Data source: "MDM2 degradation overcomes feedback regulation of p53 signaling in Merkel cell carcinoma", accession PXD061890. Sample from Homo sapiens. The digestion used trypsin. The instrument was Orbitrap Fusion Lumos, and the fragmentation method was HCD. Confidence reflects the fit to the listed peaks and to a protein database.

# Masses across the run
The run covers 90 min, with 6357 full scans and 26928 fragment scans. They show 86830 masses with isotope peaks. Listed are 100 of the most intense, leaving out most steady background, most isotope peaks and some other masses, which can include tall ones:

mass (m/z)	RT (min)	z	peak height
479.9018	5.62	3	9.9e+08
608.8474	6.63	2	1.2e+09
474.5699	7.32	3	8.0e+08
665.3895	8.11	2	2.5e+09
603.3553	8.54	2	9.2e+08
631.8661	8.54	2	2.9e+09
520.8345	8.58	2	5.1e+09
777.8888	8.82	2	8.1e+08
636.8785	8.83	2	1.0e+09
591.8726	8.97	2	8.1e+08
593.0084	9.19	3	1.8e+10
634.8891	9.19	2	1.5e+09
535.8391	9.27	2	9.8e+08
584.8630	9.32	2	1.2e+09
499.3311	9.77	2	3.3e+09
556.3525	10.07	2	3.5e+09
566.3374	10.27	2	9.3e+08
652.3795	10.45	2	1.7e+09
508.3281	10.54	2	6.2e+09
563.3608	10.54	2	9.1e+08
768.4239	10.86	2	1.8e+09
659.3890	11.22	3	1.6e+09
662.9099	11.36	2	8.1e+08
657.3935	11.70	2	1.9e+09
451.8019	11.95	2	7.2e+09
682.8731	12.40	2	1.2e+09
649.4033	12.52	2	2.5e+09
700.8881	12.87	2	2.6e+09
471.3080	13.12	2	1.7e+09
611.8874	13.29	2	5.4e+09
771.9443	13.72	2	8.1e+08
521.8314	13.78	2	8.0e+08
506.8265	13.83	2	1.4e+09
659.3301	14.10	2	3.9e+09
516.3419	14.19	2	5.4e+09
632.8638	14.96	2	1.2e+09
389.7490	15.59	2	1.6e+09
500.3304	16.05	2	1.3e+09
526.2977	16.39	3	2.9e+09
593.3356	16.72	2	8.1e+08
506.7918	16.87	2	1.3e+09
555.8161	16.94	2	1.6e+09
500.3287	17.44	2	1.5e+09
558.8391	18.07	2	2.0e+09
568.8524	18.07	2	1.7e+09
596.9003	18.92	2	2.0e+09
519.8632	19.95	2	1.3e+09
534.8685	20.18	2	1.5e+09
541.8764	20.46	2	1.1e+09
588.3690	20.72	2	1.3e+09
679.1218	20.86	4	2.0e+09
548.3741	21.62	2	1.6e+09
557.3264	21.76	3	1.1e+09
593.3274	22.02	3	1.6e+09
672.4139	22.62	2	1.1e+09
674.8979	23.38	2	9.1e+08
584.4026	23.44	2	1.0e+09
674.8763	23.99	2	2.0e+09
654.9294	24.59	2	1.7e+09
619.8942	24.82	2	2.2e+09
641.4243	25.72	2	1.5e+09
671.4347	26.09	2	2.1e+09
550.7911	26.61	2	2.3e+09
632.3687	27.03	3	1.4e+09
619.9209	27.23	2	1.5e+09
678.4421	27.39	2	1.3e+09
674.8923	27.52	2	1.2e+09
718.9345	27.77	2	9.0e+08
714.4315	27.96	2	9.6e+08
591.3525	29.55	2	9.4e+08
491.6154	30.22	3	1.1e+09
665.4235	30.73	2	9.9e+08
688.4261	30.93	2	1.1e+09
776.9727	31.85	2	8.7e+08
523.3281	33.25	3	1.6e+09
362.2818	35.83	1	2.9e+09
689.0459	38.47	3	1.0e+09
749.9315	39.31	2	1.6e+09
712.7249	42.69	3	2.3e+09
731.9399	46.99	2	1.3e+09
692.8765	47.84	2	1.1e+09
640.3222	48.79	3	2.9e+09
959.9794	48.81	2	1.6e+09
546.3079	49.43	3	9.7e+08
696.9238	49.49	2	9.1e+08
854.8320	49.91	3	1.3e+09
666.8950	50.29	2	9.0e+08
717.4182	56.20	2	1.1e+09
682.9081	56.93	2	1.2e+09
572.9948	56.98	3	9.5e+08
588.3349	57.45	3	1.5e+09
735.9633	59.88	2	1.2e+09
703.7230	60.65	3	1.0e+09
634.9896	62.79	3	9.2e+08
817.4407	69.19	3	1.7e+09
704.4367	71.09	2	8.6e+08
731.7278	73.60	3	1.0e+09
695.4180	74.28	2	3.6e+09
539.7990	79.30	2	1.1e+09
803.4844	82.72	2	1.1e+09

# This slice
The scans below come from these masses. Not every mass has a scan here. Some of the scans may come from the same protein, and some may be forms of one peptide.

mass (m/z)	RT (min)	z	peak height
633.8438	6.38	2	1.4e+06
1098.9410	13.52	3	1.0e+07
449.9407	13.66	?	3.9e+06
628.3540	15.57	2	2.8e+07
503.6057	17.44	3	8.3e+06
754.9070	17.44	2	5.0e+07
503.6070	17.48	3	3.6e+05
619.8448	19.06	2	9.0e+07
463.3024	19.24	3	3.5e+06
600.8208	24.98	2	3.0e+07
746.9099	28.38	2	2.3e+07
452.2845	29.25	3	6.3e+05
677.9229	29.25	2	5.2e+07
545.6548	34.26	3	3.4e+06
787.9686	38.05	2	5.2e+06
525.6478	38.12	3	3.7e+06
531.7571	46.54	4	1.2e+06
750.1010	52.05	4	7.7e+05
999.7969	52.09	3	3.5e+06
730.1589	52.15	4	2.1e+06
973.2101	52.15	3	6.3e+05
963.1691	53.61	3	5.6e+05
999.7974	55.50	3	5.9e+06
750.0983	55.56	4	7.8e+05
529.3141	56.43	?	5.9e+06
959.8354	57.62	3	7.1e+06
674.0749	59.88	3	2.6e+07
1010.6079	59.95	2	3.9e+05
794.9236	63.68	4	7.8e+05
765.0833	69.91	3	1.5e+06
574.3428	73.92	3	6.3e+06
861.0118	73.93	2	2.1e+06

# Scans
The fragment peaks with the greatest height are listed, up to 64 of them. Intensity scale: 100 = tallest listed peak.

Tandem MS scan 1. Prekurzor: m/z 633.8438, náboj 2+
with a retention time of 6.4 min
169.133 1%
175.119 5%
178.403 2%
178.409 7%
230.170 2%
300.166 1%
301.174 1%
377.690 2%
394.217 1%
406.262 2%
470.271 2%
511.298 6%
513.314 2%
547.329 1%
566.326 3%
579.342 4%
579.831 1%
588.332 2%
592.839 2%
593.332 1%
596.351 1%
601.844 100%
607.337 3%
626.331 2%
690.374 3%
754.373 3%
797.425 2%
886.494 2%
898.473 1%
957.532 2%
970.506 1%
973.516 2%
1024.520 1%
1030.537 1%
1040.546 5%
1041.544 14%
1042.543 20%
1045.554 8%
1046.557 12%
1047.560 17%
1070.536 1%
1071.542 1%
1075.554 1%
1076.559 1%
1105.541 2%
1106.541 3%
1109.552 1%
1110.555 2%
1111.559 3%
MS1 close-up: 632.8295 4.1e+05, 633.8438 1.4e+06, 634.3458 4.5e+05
Putative IDs:
#1 [+304.2071]-TSNM[+15.9949]PVAAR 65%
Protein: V-type proton ATPase catalytic subunit A (ATP6V1A, P38606), if the peptide is right
Identified fragments: 175.119 y1 | 513.314 y5 | 406.262 b1 | 607.337 b3 | 754.373 b4 | 300.166 y3-NH3 | 596.351 y6-CH4SO | 797.425 y8-CH4SO | 690.374 b4-CH4SO | 886.494 b6-CH4SO | 957.532 b7-CH4SO | 579.342 a3 | 601.844 prec-CH4SO^2

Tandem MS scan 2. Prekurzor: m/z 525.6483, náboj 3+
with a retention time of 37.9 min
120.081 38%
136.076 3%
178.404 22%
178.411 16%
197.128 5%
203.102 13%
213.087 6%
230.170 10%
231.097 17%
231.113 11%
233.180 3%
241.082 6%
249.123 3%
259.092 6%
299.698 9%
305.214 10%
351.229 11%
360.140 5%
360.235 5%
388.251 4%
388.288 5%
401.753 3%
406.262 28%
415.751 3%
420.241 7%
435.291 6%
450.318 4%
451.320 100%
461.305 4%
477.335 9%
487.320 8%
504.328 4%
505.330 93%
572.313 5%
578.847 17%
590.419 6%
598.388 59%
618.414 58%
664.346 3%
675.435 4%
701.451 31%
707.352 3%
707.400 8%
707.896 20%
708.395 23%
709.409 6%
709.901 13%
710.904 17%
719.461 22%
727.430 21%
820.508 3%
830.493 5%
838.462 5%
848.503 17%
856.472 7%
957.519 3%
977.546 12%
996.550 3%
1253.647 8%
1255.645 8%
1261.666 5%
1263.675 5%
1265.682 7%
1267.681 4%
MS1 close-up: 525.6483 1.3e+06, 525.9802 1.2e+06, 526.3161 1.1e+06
Putative IDs:
#1 [+304.2071]-TVITEEFK[+304.2071] 99%
Protein: Far upstream element-binding protein 3 (FUBP3, Q96I24)
Identified fragments: 451.320 y1 | 598.388 y2 | 299.698 y2^2 | 727.430 y3 | 856.472 y4 | 957.519 y5 | 406.262 b1 | 505.330 b2 | 618.414 b3 | 719.461 b4 | 848.503 b5 | 977.546 b6 | 838.462 y4-H2O | 487.320 b2-H2O | 701.451 b4-H2O | 830.493 b5-H2O | 477.335 a2 | 590.419 a3 | 820.508 a5 | 203.102 int. TE-CO | 213.087 int. TE-H2O | 231.097 int. TE | 241.082 int. EE-H2O | 259.092 int. EE | 360.140 int. TEE | 120.081 imm F | 305.214 cleaved tag

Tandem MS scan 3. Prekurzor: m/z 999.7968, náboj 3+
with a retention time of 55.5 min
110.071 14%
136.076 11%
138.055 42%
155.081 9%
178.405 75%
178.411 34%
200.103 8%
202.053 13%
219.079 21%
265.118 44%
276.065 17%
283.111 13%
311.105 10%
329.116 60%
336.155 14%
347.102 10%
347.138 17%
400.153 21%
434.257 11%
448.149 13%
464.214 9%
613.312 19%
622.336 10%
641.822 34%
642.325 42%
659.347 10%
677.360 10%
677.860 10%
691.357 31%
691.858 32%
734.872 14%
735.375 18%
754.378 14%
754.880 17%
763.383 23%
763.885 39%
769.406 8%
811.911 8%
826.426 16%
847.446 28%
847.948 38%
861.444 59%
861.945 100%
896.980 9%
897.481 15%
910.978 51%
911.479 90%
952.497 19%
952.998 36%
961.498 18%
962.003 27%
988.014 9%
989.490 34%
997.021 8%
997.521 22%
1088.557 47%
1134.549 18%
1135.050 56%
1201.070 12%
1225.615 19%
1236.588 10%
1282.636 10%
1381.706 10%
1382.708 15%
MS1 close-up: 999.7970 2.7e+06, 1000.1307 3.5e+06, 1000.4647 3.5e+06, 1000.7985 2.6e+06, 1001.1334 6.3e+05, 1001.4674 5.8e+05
Putative IDs:
#1 [+304.2071]-ESTFGYVHGVSGPVVTAC[+57.0215]DMAGAAM[+15.9949]Y 99%
Protein: V-type proton ATPase catalytic subunit A (ATP6V1A, P38606)
Identified fragments: 329.116 y2 | 400.153 y3 | 434.257 b1 | 622.336 b3 | 769.406 b4 | 826.426 b5 | 989.490 b6 | 1088.557 b7 | 1225.615 b8 | 613.312 b8^2 | 1282.636 b9 | 641.822 b9^2 | 1381.706 b10 | 691.357 b10^2 | 734.872 b11^2 | 763.383 b12^2 | 811.911 b13^2 | 861.444 b14^2 | 910.978 b15^2 | 961.498 b16^2 | 997.021 b17^2 | 1134.549 b19^2 | 265.118 y2-CH4SO | 311.105 y2-H2O | 336.155 y3-CH4SO | 464.214 y5-CH4SO | 754.378 b12-H2O^2 | 952.497 b16-H2O^2 | 988.014 b17-H2O^2 | 200.103 int. AGA | 347.102 int. AC[+57.0215]D | 347.138 int. GAAM[+15.9949] | 448.149 int. TAC[+57.0215]D | 110.071 imm H | 136.076 imm Y | 642.325 b9^2 M+1 | 691.858 b10^2 M+1 | 735.375 b11^2 M+1 | 754.880 b12-H2O^2 M+1 | 763.885 b12^2 M+1 | 861.945 b14^2 M+1 | 911.479 b15^2 M+1 | 952.998 b16-H2O^2 M+1 | 962.003 b16^2 M+1 | 1382.708 b10 M+1

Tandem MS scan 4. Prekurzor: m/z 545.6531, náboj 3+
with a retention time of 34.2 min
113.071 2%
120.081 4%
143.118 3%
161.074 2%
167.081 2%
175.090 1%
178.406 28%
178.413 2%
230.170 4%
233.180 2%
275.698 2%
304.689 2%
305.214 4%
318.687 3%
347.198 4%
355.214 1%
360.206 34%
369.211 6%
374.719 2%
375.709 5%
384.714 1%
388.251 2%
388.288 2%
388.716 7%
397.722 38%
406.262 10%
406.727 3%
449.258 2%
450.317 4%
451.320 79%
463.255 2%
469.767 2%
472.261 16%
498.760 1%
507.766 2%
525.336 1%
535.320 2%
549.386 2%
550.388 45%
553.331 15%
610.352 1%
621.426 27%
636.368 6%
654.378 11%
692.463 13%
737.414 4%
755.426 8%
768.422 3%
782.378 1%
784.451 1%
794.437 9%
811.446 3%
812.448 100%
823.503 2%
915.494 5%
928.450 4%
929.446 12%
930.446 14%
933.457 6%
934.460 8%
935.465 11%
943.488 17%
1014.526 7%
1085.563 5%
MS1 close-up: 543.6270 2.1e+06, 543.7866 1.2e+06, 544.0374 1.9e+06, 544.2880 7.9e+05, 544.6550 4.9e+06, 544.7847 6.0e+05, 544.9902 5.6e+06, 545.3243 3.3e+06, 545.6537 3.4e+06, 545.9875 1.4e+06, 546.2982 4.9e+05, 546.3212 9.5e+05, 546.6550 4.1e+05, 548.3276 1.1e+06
Putative IDs:
#1 [+304.2071]-TFTTGMAAVK[+304.2071] 99%
Protein: Unconventional myosin-XVIIIa (MYO18A, Q92614)
Identified fragments: 451.320 y1 | 550.388 y2 | 275.698 y2^2 | 621.426 y3 | 692.463 y4 | 823.503 y5 | 406.262 b1 | 553.331 b2 | 654.378 b3 | 755.426 b4 | 812.448 b5 | 943.488 b6 | 1014.526 b7 | 1085.563 b8 | 535.320 b2-H2O | 636.368 b3-H2O | 737.414 b4-H2O | 794.437 b5-H2O | 525.336 a2 | 784.451 a5 | 915.494 a6 | 120.081 imm F | 305.214 cleaved tag

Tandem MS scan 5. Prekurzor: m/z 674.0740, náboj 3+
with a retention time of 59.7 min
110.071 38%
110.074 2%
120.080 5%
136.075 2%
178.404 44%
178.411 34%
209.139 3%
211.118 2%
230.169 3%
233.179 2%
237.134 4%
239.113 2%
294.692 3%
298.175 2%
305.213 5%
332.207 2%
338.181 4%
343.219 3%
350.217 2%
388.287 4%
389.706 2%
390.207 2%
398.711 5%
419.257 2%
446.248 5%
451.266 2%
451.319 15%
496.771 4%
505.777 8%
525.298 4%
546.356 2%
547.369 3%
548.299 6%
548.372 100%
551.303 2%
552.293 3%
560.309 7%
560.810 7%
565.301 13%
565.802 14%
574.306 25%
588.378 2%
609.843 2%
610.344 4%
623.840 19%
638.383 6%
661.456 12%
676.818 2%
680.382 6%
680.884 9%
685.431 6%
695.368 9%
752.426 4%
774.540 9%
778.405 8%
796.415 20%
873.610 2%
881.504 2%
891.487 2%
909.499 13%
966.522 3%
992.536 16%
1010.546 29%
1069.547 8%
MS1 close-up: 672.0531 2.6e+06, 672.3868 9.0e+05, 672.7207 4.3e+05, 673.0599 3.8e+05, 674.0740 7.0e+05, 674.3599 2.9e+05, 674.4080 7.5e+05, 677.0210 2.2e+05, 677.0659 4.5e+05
Putative IDs:
#1 [+304.2071]-NEFTITHVLIPK[+304.2071] 99%
Protein: STAM-binding protein (STAMBP, O95630)
Identified fragments: 451.319 y1 | 548.372 y2 | 661.456 y3 | 774.540 y4 | 873.610 y5 | 419.257 b1 | 548.299 b2 | 695.368 b3 | 796.415 b4 | 909.499 b5 | 1010.546 b6 | 574.306 b7^2 | 623.840 b8^2 | 680.382 b9^2 | 778.405 b4-H2O | 891.487 b5-H2O | 992.536 b6-H2O | 565.301 b7-H2O^2 | 881.504 a5 | 209.139 int. HV-CO | 211.118 int. TH-CO | 237.134 int. HV | 239.113 int. TH | 338.181 int. THV | 350.217 int. HVL | 451.266 int. ITHV | 110.071 imm H | 120.080 imm F | 305.213 cleaved tag | 565.802 b7-H2O^2 M+1 | 680.884 b9^2 M+1

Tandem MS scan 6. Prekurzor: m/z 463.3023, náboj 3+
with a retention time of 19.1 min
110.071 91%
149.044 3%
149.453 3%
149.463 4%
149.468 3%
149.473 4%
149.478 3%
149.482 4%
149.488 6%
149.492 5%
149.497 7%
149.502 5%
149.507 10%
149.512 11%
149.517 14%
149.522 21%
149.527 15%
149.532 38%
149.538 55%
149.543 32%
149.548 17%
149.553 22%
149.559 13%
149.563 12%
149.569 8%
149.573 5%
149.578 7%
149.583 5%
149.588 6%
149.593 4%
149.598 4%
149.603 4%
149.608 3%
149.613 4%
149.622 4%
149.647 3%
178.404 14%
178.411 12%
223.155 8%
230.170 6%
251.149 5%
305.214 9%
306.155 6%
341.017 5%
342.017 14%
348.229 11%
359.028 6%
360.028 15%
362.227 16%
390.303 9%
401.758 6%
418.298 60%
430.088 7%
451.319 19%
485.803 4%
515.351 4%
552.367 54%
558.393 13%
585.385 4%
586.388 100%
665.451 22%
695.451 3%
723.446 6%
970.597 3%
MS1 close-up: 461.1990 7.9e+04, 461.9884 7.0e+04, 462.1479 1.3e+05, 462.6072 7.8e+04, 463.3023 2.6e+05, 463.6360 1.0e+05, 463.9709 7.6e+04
Putative IDs:
#1 [+304.2071]-LAPHLTK[+304.2071] 85%
#2 [+304.2071]-LPAHLTK[+304.2071] 10%
Two adjacent residues could be the other way round.
Protein: Unconventional myosin-XVIIIa (MYO18A, Q92614)
Identified fragments, assuming the first: 451.319 y1 | 552.367 y2 | 665.451 y3 | 401.758 y4^2 | 970.597 y6 | 485.803 y6^2 | 418.298 b1 | 586.388 b3 | 723.446 b4 | 362.227 b4^2 | 390.303 a1 | 558.393 a3 | 695.451 a4 | 223.155 int. HL-CO | 251.149 int. HL | 306.155 int. APH | 110.071 imm H | 305.214 cleaved tag

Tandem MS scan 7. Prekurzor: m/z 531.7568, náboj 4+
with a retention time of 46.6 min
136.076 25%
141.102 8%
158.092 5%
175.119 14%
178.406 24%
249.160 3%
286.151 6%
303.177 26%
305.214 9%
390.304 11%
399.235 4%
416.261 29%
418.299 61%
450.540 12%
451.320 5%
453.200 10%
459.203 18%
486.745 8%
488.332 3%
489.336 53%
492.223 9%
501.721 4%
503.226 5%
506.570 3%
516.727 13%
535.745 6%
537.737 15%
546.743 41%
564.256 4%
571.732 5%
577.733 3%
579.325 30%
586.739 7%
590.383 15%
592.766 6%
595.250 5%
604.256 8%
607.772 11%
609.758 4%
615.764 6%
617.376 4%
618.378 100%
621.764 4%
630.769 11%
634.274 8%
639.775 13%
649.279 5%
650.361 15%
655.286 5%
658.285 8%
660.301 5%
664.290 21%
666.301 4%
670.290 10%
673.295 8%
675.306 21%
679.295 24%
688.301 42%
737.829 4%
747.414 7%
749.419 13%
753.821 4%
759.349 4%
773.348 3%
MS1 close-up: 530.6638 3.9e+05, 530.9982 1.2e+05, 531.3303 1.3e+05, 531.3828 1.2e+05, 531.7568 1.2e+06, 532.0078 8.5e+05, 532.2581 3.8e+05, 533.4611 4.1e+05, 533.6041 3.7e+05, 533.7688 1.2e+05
Putative IDs: no reliable match

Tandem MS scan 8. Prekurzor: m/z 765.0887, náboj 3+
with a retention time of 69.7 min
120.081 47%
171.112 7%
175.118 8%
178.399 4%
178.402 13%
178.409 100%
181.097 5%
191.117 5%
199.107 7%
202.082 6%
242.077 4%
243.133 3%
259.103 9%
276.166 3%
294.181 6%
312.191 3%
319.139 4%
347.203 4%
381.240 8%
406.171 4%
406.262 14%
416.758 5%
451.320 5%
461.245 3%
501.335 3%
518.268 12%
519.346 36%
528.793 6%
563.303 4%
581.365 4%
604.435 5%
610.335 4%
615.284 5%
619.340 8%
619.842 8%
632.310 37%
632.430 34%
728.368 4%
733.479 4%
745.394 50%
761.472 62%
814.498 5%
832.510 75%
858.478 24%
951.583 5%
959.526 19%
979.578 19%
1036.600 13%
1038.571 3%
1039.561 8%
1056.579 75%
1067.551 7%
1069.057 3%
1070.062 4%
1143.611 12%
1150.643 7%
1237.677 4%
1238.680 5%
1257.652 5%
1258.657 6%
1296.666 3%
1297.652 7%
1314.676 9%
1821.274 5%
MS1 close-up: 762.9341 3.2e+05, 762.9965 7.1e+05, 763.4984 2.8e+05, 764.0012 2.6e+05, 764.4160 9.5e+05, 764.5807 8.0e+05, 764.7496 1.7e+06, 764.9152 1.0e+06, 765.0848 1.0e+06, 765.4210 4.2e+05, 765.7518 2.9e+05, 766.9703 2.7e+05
Putative IDs:
#1 [+304.2071]-TLLEAFGNSPTIINGNATR 99%
Protein: Unconventional myosin-XVIIIa (MYO18A, Q92614)
Identified fragments: 175.118 y1 | 276.166 y2 | 347.203 y3 | 461.245 y4 | 518.268 y5 | 632.310 y6 | 745.394 y7 | 858.478 y8 | 959.526 y9 | 1056.579 y10 | 528.793 y10^2 | 1143.611 y11 | 1257.652 y12 | 1314.676 y13 | 406.262 b1 | 519.346 b2 | 632.430 b3 | 761.472 b4 | 832.510 b5 | 979.578 b6 | 1036.600 b7 | 1150.643 b8 | 1237.677 b9 | 615.284 y6-NH3 | 728.368 y7-NH3 | 1038.571 y10-H2O | 1039.561 y10-NH3 | 563.303 y11-H2O^2 | 1296.666 y13-H2O | 1297.652 y13-NH3 | 501.335 b2-H2O | 814.498 b5-H2O | 604.435 a3 | 733.479 a4 | 951.583 a6 | 171.112 int. PT-CO | 181.097 int. PT-H2O | 199.107 int. PT | 202.082 int. NS | 243.133 int. LE | 259.103 int. GNS | 294.181 int. PTI-H2O | 312.191 int. PTI | 319.139 int. FGN | 406.171 int. FGNS | 120.081 imm F | 1238.680 b9 M+1 | 1258.657 y12 M+1

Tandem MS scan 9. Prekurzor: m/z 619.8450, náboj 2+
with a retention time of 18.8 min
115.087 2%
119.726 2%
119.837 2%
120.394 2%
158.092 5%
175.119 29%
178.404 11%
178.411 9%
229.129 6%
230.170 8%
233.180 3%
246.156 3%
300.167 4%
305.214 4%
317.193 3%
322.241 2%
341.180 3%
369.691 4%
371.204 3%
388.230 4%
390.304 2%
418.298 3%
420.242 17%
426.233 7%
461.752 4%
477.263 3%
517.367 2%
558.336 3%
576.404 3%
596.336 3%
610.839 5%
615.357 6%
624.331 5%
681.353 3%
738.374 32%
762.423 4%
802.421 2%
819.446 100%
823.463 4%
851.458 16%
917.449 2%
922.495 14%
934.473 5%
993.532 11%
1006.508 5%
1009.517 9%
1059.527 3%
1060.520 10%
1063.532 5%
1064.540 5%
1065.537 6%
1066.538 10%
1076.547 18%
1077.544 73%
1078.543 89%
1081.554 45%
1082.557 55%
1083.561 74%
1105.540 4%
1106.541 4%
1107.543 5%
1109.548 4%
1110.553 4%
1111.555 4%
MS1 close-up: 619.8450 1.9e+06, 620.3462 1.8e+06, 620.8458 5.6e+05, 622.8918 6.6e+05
Putative IDs:
#1 [+304.2071]-DGFGGLAAAR 99%
Protein: Far upstream element-binding protein 3 (FUBP3, Q96I24)
Identified fragments: 175.119 y1 | 246.156 y2 | 317.193 y3 | 388.230 y4 | 558.336 y6 | 615.357 y7 | 762.423 y8 | 819.446 y9 | 420.242 b1 | 477.263 b2 | 624.331 b3 | 681.353 b4 | 738.374 b5 | 851.458 b6 | 922.495 b7 | 993.532 b8 | 158.092 y1-NH3 | 229.129 y2-NH3 | 300.167 y3-NH3 | 371.204 y4-NH3 | 802.421 y9-NH3 | 596.336 a3 | 823.463 a6 | 610.839 prec-H2O^2 | 305.214 cleaved tag

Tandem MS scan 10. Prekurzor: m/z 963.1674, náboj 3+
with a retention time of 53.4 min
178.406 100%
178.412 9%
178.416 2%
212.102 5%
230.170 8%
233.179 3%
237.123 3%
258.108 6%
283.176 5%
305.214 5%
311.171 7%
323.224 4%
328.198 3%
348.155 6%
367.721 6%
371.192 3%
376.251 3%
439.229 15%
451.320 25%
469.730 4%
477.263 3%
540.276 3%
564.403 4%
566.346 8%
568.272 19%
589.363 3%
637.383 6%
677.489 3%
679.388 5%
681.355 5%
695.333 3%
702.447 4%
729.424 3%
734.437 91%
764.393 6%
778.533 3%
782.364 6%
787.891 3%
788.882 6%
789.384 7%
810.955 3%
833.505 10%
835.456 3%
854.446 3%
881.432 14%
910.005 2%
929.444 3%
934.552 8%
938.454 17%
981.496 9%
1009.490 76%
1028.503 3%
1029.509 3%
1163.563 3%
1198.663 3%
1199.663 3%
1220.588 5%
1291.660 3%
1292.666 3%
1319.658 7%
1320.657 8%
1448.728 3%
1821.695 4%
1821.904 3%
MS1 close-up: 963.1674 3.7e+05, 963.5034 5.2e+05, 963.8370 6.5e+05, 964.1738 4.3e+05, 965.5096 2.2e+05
Putative IDs:
#1 [+304.2071]-GDW[+31.9898]SVGAPGGVQEITYTVPADK[+304.2071] 90%
Protein: Far upstream element-binding protein 3 (FUBP3, Q96I24)
Identified fragments: 451.320 y1 | 566.346 y2 | 637.383 y3 | 734.437 y4 | 367.721 y4^2 | 833.505 y5 | 934.552 y6 | 1198.663 y8 | 477.263 b2 | 695.333 b3 | 782.364 b4 | 881.432 b5 | 938.454 b6 | 1009.490 b7 | 1163.563 b9 | 1220.588 b10 | 1319.658 b11 | 981.496 a7 | 1291.660 a11 | 212.102 int. PGG | 258.108 int. QE | 311.171 int. PGGV | 371.192 int. QEI | 439.229 int. PGGVQ | 568.272 int. PGGVQE | 305.214 cleaved tag | 1199.663 y8 M+1 | 1292.666 a11 M+1 | 1320.657 b11 M+1

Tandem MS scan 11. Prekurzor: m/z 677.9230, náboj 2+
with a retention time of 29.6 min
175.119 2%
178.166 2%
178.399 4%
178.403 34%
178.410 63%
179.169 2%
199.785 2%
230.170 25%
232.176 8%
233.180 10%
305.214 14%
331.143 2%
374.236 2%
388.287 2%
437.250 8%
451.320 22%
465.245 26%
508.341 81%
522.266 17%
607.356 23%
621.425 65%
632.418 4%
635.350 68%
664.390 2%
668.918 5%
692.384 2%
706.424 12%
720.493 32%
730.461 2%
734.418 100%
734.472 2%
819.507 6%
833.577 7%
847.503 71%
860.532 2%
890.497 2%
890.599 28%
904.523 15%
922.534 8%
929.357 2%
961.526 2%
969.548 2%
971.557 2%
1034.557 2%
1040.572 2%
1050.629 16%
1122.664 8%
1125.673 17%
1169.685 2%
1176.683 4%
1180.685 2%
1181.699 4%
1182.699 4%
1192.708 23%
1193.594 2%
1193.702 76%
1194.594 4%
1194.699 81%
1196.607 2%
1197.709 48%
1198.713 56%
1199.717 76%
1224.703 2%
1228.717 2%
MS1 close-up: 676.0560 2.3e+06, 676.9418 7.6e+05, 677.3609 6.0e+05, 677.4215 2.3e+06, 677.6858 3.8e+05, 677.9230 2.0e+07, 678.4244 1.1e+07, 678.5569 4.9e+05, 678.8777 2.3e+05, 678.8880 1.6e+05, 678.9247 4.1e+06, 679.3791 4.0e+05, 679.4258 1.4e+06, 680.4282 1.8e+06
Putative IDs:
#1 [+304.2071]-C[+57.0215]GLVIGK[+304.2071] 99%
Protein: Far upstream element-binding protein 3 (FUBP3, Q96I24)
Identified fragments: 451.320 y1 | 508.341 y2 | 621.425 y3 | 720.493 y4 | 833.577 y5 | 890.599 y6 | 465.245 b1 | 522.266 b2 | 635.350 b3 | 734.418 b4 | 847.503 b5 | 904.523 b6 | 437.250 a1 | 607.356 a3 | 706.424 a4 | 819.507 a5 | 668.918 prec-H2O^2 | 305.214 cleaved tag

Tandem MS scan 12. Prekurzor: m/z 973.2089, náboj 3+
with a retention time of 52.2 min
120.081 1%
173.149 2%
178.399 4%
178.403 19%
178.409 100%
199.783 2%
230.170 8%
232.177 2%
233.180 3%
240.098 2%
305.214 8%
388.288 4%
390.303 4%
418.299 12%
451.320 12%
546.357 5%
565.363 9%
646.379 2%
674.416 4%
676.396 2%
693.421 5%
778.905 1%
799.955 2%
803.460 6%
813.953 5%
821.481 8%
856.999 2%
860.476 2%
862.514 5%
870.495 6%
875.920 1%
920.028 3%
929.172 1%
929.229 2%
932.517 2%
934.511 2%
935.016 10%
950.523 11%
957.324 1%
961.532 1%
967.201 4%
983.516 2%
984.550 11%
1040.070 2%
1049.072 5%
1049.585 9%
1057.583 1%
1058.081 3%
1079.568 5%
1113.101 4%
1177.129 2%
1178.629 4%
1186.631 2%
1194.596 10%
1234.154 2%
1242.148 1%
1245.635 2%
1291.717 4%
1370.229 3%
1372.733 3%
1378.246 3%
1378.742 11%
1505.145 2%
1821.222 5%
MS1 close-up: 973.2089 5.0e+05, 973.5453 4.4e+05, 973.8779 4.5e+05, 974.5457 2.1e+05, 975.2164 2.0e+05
Putative IDs:
#1 [+304.2071]-LQQEFEDK[+304.2071]LEVEQQNK[+304.2071] 99%
Protein: Unconventional myosin-XVIIIa (MYO18A, Q92614)
Identified fragments: 451.320 y1 | 565.363 y2 | 693.421 y3 | 821.481 y4 | 1049.585 y6 | 1178.629 y7 | 1291.717 y8 | 862.514 y9^2 | 920.028 y10^2 | 1058.081 y12^2 | 1186.631 y14^2 | 418.299 b1 | 546.357 b2 | 674.416 b3 | 803.460 b4 | 950.523 b5 | 1079.568 b6 | 1194.596 b7 | 813.953 b8^2 | 870.495 b9^2 | 935.016 b10^2 | 984.550 b11^2 | 1049.072 b12^2 | 1113.101 b13^2 | 1177.129 b14^2 | 1234.154 b15^2 | 676.396 y3-NH3 | 1242.148 y15-NH3^2 | 932.517 b5-H2O | 1040.070 b12-H2O^2 | 390.303 a1 | 967.201 prec-H2O^3 | 120.081 imm F | 305.214 cleaved tag

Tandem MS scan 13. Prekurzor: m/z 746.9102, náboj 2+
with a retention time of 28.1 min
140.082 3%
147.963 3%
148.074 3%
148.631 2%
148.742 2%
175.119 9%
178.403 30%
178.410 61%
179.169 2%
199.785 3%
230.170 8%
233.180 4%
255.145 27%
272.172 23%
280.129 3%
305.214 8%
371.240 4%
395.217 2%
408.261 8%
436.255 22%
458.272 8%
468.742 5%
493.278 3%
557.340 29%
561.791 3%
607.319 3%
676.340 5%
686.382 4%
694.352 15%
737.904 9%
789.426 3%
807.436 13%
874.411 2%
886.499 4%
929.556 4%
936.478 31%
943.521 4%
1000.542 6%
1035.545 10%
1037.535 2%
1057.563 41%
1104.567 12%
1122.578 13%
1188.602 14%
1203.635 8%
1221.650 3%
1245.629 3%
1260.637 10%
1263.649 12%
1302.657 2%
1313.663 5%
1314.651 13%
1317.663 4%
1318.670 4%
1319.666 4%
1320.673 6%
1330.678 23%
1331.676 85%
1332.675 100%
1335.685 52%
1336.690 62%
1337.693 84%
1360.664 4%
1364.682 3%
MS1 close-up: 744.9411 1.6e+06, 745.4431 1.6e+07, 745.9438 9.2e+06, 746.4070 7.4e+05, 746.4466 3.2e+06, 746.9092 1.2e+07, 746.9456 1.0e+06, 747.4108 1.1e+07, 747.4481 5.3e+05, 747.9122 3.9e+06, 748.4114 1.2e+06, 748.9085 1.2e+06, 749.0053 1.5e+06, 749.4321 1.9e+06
Putative IDs:
#1 [+304.2071]-MGGGSIEVSVPR 99%
Protein: Far upstream element-binding protein 3 (FUBP3, Q96I24)
Identified fragments: 175.119 y1 | 272.172 y2 | 371.240 y3 | 458.272 y4 | 557.340 y5 | 686.382 y6 | 886.499 y8 | 943.521 y9 | 1000.542 y10 | 1057.563 y11 | 436.255 b1 | 493.278 b2 | 607.319 b4 | 694.352 b5 | 807.436 b6 | 936.478 b7 | 1035.545 b8 | 1122.578 b9 | 1221.650 b10 | 255.145 y2-NH3 | 676.340 b5-H2O | 789.426 b6-H2O | 1104.567 b9-H2O | 1203.635 b10-H2O | 408.261 a1 | 737.904 prec-H2O^2 | 305.214 cleaved tag

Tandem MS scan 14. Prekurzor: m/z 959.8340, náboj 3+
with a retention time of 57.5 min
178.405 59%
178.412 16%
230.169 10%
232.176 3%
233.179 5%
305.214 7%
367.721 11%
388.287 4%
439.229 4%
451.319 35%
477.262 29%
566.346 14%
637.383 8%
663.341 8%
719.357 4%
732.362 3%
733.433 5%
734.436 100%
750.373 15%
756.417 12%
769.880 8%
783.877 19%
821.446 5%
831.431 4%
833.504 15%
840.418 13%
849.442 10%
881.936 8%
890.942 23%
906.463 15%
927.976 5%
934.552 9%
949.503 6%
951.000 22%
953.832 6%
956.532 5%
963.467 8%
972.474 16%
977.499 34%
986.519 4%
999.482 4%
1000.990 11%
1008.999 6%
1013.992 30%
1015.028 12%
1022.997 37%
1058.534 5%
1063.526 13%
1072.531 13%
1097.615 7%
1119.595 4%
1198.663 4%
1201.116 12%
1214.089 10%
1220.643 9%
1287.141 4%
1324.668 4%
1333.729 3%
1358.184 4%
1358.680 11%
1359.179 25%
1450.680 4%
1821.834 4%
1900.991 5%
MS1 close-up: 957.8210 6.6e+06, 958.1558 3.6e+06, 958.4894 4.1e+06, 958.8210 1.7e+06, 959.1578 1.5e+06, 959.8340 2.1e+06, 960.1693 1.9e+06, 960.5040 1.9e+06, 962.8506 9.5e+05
Compared with scan 10, this peptide measures about 10.00 Da lighter. Shared peaks include scan 10's y1, y2, y3, y4, y4^2, y5, y6 and y8.
Putative IDs:
#1 [+304.2071]-GDWSVGAPGGVQEITYTVPADK[+304.2071] with a sodium ion in place of a proton (+21.982 Da) (unlocalised) 90%
Protein: Far upstream element-binding protein 3 (FUBP3, Q96I24)
Identified fragments: 451.319 y1 | 566.346 y2 | 637.383 y3 | 734.436 y4 | 367.721 y4^2 | 833.504 y5 | 934.552 y6 | 1097.615 y7 | 1198.663 y8 | 1900.991 y15 | 951.000 y15^2 | 986.519 y16^2 | 1015.028 y17^2 | 1201.116 y20^2 | 477.262 b2 | 663.341 b3 | 750.373 b4 | 849.442 b5 | 906.463 b6 | 977.499 b7 | 732.362 b4-H2O | 831.431 b5-H2O | 821.446 a5 | 949.503 a7 | 953.832 prec-H2O^3 | 439.229 int. PGGVQ | 305.214 cleaved tag

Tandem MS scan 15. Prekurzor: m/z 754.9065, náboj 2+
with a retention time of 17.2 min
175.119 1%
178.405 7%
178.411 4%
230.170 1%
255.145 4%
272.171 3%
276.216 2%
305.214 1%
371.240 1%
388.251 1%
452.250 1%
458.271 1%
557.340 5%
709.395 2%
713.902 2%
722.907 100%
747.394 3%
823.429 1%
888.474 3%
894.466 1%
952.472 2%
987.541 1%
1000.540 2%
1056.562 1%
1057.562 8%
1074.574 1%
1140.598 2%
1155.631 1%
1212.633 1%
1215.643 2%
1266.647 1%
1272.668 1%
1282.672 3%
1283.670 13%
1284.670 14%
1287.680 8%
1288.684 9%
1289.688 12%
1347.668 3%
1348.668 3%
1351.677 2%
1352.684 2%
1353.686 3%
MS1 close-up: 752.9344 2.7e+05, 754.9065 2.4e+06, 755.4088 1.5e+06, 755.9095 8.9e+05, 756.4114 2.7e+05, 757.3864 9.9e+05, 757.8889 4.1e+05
Compared with scan 13, this peptide measures about 15.99 Da heavier. The peaks in common include that scan's y1, y2, y3, y4, y5, y10 and y11. Shifted by that mass: that scan's b1 to 452.250, b6 to 823.429, b7 to 952.472.
Putative IDs:
#1 [+304.2071]-M[+15.9949]GGGSIEVSVPR 90%
Protein: Far upstream element-binding protein 3 (FUBP3, Q96I24)
Identified fragments: 175.119 y1 | 272.171 y2 | 371.240 y3 | 458.271 y4 | 557.340 y5 | 1000.540 y10 | 1057.562 y11 | 452.250 b1 | 823.429 b6 | 952.472 b7 | 255.145 y2-NH3 | 888.474 b7-CH4SO | 987.541 b8-CH4SO | 1074.574 b9-CH4SO | 722.907 prec-CH4SO^2 | 305.214 cleaved tag

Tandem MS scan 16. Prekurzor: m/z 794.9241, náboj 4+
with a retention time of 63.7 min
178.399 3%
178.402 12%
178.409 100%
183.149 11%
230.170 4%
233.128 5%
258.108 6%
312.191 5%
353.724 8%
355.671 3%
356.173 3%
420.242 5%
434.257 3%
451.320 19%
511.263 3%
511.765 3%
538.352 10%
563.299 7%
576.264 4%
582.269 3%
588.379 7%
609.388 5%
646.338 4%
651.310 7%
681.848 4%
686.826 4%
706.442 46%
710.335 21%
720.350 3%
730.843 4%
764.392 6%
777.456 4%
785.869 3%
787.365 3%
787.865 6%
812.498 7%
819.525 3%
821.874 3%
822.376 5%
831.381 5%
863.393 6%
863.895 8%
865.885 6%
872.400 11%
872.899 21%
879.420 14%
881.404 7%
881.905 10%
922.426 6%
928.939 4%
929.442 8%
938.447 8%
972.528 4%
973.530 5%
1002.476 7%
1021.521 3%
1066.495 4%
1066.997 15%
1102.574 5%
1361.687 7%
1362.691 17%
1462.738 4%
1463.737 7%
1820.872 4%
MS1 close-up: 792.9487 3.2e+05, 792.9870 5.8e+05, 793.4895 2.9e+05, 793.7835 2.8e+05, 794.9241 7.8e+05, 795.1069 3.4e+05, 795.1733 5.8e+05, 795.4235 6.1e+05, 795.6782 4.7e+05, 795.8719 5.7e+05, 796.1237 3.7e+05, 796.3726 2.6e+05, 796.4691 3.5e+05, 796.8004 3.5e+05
Putative IDs:
#1 [+304.2071]-N[+0.9840]GPGFHNDIDSNSTIQEILIPASK[+304.2071] 90%
Protein: Far upstream element-binding protein 3 (FUBP3, Q96I24)
Identified fragments: 451.320 y1 | 538.352 y2 | 609.388 y3 | 706.442 y4 | 353.724 y4^2 | 819.525 y5 | 420.242 b1 | 686.826 b10^2 | 787.365 b12^2 | 881.404 b14^2 | 1066.495 b17^2 | 821.874 b13-H2O^2 | 872.400 b14-H2O^2 | 928.939 b15-H2O^2 | 787.865 b12^2 M+1 | 822.376 b13-H2O^2 M+1 | 872.899 b14-H2O^2 M+1 | 881.905 b14^2 M+1 | 929.442 b15-H2O^2 M+1

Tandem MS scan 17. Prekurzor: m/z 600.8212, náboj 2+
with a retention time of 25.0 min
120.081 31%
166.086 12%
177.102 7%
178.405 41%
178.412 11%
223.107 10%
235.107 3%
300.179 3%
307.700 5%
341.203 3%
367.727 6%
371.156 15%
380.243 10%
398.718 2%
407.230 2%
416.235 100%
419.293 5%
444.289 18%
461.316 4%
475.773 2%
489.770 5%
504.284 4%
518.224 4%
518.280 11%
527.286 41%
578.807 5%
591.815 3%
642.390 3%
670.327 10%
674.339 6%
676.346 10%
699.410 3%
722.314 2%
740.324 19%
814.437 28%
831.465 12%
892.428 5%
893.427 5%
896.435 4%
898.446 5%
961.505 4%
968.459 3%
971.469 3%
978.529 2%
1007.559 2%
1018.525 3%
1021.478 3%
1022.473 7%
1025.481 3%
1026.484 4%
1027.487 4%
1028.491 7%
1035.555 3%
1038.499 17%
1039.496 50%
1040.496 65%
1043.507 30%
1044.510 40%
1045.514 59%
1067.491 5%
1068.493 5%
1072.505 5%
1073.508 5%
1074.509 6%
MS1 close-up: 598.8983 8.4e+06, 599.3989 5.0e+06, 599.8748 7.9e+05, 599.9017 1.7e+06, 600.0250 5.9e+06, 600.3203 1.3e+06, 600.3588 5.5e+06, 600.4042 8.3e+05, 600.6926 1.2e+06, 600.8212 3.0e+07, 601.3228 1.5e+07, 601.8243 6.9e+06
Putative IDs:
#1 [+304.2071]-RPTGDFGF 90%
Protein: Unconventional myosin-XVIIIa (MYO18A, Q92614)
Identified fragments: 166.086 y1 | 223.107 y2 | 740.324 y7 | 461.316 b1 | 831.465 b5 | 416.235 b5^2 | 978.529 b6 | 489.770 b6^2 | 1035.555 b7 | 518.280 b7^2 | 722.314 y7-H2O | 642.390 b3-NH3 | 699.410 b4-NH3 | 814.437 b5-NH3 | 407.230 b5-H2O^2 | 961.505 b6-NH3 | 1018.525 b7-NH3 | 1007.559 a7 | 591.815 prec-H2O^2 | 371.156 int. PTGD | 518.224 int. PTGDF | 120.081 imm F

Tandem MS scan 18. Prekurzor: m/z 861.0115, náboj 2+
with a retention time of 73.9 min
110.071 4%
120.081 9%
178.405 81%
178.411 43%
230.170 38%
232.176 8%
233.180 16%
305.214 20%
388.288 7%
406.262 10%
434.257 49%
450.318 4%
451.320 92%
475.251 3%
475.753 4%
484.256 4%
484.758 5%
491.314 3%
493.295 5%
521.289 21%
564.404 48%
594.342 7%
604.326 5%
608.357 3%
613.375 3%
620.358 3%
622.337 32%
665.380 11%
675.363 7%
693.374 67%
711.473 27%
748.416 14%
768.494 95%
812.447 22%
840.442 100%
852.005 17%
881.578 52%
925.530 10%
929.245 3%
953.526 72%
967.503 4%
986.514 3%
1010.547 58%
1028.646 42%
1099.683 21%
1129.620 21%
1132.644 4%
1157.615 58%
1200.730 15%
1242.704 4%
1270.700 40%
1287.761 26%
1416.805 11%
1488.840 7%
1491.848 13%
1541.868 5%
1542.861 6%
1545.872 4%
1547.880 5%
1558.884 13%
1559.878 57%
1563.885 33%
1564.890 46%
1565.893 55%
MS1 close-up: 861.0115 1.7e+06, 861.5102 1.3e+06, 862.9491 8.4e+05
Putative IDs:
#1 [+304.2071]-ESTAFLGFLK[+304.2071] 99%
Protein: Autophagy-related protein 9A (ATG9A, Q7Z3C6)
Identified fragments: 451.320 y1 | 564.404 y2 | 711.473 y3 | 768.494 y4 | 881.578 y5 | 1028.646 y6 | 1099.683 y7 | 1200.730 y8 | 1287.761 y9 | 434.257 b1 | 521.289 b2 | 622.337 b3 | 693.374 b4 | 840.442 b5 | 953.526 b6 | 1010.547 b7 | 1157.615 b8 | 1270.700 b9 | 604.326 b3-H2O | 675.363 b4-H2O | 406.262 a1 | 493.295 a2 | 594.342 a3 | 665.380 a4 | 812.447 a5 | 925.530 a6 | 1129.620 a8 | 1242.704 a9 | 852.005 prec-H2O^2 | 120.081 imm F | 305.214 cleaved tag

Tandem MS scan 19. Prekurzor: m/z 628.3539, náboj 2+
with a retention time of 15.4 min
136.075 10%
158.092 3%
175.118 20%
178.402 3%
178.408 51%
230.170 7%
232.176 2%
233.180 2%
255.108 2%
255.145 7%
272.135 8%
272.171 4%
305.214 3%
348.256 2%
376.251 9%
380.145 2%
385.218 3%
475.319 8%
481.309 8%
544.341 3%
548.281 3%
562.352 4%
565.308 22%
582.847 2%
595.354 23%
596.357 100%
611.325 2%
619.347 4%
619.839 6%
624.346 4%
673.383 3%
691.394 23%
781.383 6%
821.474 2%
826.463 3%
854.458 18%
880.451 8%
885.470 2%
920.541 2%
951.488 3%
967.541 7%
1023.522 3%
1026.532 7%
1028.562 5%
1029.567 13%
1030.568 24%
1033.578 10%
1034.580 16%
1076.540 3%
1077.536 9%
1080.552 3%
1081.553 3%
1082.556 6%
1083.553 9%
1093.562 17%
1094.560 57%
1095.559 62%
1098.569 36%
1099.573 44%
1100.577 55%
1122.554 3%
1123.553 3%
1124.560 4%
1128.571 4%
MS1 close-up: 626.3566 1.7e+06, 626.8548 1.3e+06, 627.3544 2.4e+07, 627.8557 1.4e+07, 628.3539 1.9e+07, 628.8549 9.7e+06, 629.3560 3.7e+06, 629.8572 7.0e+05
Putative IDs:
#1 [+304.2071]-AVSEYLNR 99%
Protein: Transcription factor AP-2-beta (TFAP2B, Q92481)
Identified fragments: 175.118 y1 | 565.308 y4 | 781.383 y6 | 880.451 y7 | 376.251 b1 | 475.319 b2 | 562.352 b3 | 691.394 b4 | 854.458 b5 | 967.541 b6 | 158.092 y1-NH3 | 272.135 y2-NH3 | 385.218 y3-NH3 | 548.281 y4-NH3 | 544.341 b3-H2O | 673.383 b4-H2O | 348.256 a1 | 826.463 a5 | 619.347 prec-H2O^2 | 619.839 prec-NH3^2 | 380.145 int. SEY | 136.075 imm Y | 305.214 cleaved tag

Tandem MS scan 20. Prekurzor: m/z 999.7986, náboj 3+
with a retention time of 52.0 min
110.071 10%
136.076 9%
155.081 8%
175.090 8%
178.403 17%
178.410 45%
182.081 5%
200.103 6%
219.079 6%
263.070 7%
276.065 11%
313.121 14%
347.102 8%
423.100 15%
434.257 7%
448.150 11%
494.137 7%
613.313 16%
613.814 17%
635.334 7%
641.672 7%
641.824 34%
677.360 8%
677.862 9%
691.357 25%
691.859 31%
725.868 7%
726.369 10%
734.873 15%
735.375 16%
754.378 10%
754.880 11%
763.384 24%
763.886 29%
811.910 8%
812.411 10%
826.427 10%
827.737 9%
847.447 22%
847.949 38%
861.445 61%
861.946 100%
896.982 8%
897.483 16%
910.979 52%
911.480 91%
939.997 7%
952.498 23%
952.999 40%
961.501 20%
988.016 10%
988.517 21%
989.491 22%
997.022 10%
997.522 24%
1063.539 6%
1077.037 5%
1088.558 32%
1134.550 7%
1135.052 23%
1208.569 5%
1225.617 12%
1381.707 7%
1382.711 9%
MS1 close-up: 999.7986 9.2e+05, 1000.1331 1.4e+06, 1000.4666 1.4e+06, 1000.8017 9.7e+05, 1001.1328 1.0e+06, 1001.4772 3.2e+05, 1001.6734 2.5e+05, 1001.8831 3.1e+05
The same precursor as scan 3, but 3 min earlier. A modification may sit on another residue here, which would move the fragments between the two sites. Shared peaks include scan 3's b11^2, b12^2, b13^2, b14^2, b15^2, b16^2, b17^2 and b19^2.
Putative IDs:
#1 [+304.2071]-ESTFGYVHGVSGPVVTAC[+57.0215]DM[+15.9949]AGAAMY 90%
#2 [+304.2071]-ESTFGYVHGVSGPVVTAC[+57.0215]DMAGAAM[+15.9949]Y 10%
The site of the modification is ambiguous.
Protein: V-type proton ATPase catalytic subunit A (ATP6V1A, P38606)
Identified fragments, assuming the first: 182.081 y1 | 313.121 y2 | 434.257 b1 | 826.427 b5 | 989.491 b6 | 1088.558 b7 | 1225.617 b8 | 613.313 b8^2 | 641.824 b9^2 | 1381.707 b10 | 691.357 b10^2 | 734.873 b11^2 | 763.384 b12^2 | 811.910 b13^2 | 861.445 b14^2 | 910.979 b15^2 | 961.501 b16^2 | 997.022 b17^2 | 1077.037 b18^2 | 1134.550 b19^2 | 725.868 b11-H2O^2 | 754.378 b12-H2O^2 | 952.498 b16-H2O^2 | 988.016 b17-H2O^2 | 200.103 int. AGA | 347.102 int. AC[+57.0215]D | 423.100 int. C[+57.0215]DM[+15.9949] | 448.150 int. TAC[+57.0215]D | 494.137 int. AC[+57.0215]DM[+15.9949] | 110.071 imm H | 136.076 imm Y | 613.814 b8^2 M+1 | 691.859 b10^2 M+1 | 726.369 b11-H2O^2 M+1 | 735.375 b11^2 M+1 | 754.880 b12-H2O^2 M+1 | 763.886 b12^2 M+1 | 812.411 b13^2 M+1 | 861.946 b14^2 M+1 | 911.480 b15^2 M+1 | 952.999 b16-H2O^2 M+1 | 988.517 b17-H2O^2 M+1 | 1382.711 b10 M+1

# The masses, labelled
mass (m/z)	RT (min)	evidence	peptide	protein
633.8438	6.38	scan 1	[+304.2071]-TSNM[+15.9949]PVAAR (uncertain)	ATP6V1A, if the peptide is right
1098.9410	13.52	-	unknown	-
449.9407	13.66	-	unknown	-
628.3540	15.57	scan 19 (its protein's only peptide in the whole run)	[+304.2071]-AVSEYLNR	TFAP2B (rests on one peptide)
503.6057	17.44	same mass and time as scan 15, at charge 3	[+304.2071]-M[+15.9949]GGGSIEVSVPR	FUBP3
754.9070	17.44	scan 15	[+304.2071]-M[+15.9949]GGGSIEVSVPR	FUBP3
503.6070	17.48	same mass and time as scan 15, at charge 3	[+304.2071]-M[+15.9949]GGGSIEVSVPR	FUBP3
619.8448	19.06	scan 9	[+304.2071]-DGFGGLAAAR	FUBP3
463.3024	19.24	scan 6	[+304.2071]-LAPHLTK[+304.2071]	MYO18A
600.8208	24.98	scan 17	[+304.2071]-RPTGDFGF	MYO18A
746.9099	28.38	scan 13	[+304.2071]-MGGGSIEVSVPR	FUBP3
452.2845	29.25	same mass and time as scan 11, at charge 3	[+304.2071]-C[+57.0215]GLVIGK[+304.2071]	FUBP3
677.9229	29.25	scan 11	[+304.2071]-C[+57.0215]GLVIGK[+304.2071]	FUBP3
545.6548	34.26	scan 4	[+304.2071]-TFTTGMAAVK[+304.2071]	MYO18A
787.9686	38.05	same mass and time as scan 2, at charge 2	[+304.2071]-TVITEEFK[+304.2071]	FUBP3
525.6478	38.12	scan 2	[+304.2071]-TVITEEFK[+304.2071]	FUBP3
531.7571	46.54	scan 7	unknown	-
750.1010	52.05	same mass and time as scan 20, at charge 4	[+304.2071]-ESTFGYVHGVSGPVVTAC[+57.0215]DM[+15.9949]AGAAMY (site uncertain)	ATP6V1A
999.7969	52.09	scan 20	[+304.2071]-ESTFGYVHGVSGPVVTAC[+57.0215]DM[+15.9949]AGAAMY (site uncertain)	ATP6V1A
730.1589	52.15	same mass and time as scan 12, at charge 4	[+304.2071]-LQQEFEDK[+304.2071]LEVEQQNK[+304.2071]	MYO18A
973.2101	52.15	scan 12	[+304.2071]-LQQEFEDK[+304.2071]LEVEQQNK[+304.2071]	MYO18A
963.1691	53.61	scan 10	[+304.2071]-GDW[+31.9898]SVGAPGGVQEITYTVPADK[+304.2071]	FUBP3
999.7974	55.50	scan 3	[+304.2071]-ESTFGYVHGVSGPVVTAC[+57.0215]DMAGAAM[+15.9949]Y	ATP6V1A
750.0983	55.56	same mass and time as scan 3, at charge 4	[+304.2071]-ESTFGYVHGVSGPVVTAC[+57.0215]DMAGAAM[+15.9949]Y	ATP6V1A
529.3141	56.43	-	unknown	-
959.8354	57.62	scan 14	[+304.2071]-GDWSVGAPGGVQEITYTVPADK[+304.2071] plus a sodium ion in place of a proton (+21.982 Da), site not determined	FUBP3
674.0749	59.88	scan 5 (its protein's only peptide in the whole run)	[+304.2071]-NEFTITHVLIPK[+304.2071]	STAMBP (rests on one peptide)
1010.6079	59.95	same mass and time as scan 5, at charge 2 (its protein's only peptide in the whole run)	[+304.2071]-NEFTITHVLIPK[+304.2071]	STAMBP (rests on one peptide)
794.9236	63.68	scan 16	[+304.2071]-N[+0.9840]GPGFHNDIDSNSTIQEILIPASK[+304.2071]	FUBP3
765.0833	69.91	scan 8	[+304.2071]-TLLEAFGNSPTIINGNATR	MYO18A
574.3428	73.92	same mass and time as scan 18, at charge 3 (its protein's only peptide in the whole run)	[+304.2071]-ESTAFLGFLK[+304.2071]	ATG9A (rests on one peptide)
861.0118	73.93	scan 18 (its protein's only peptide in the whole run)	[+304.2071]-ESTAFLGFLK[+304.2071]	ATG9A (rests on one peptide)

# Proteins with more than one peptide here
- Scans 2, 9, 10, 11, 13, 14, 15 and 16: 6 peptides of Far upstream element-binding protein 3 (FUBP3, Q96I24). These scans cover residues 76-83, 150-173, 251-262, 328-337 and 344-372 of its 572 residues.
- Scans 4, 6, 8, 12 and 17: 5 peptides of Unconventional myosin-XVIIIa (MYO18A, Q92614). These scans cover residues 226-233, 537-555, 1008-1017, 1128-1134 and 1389-1404 of its 2054 residues.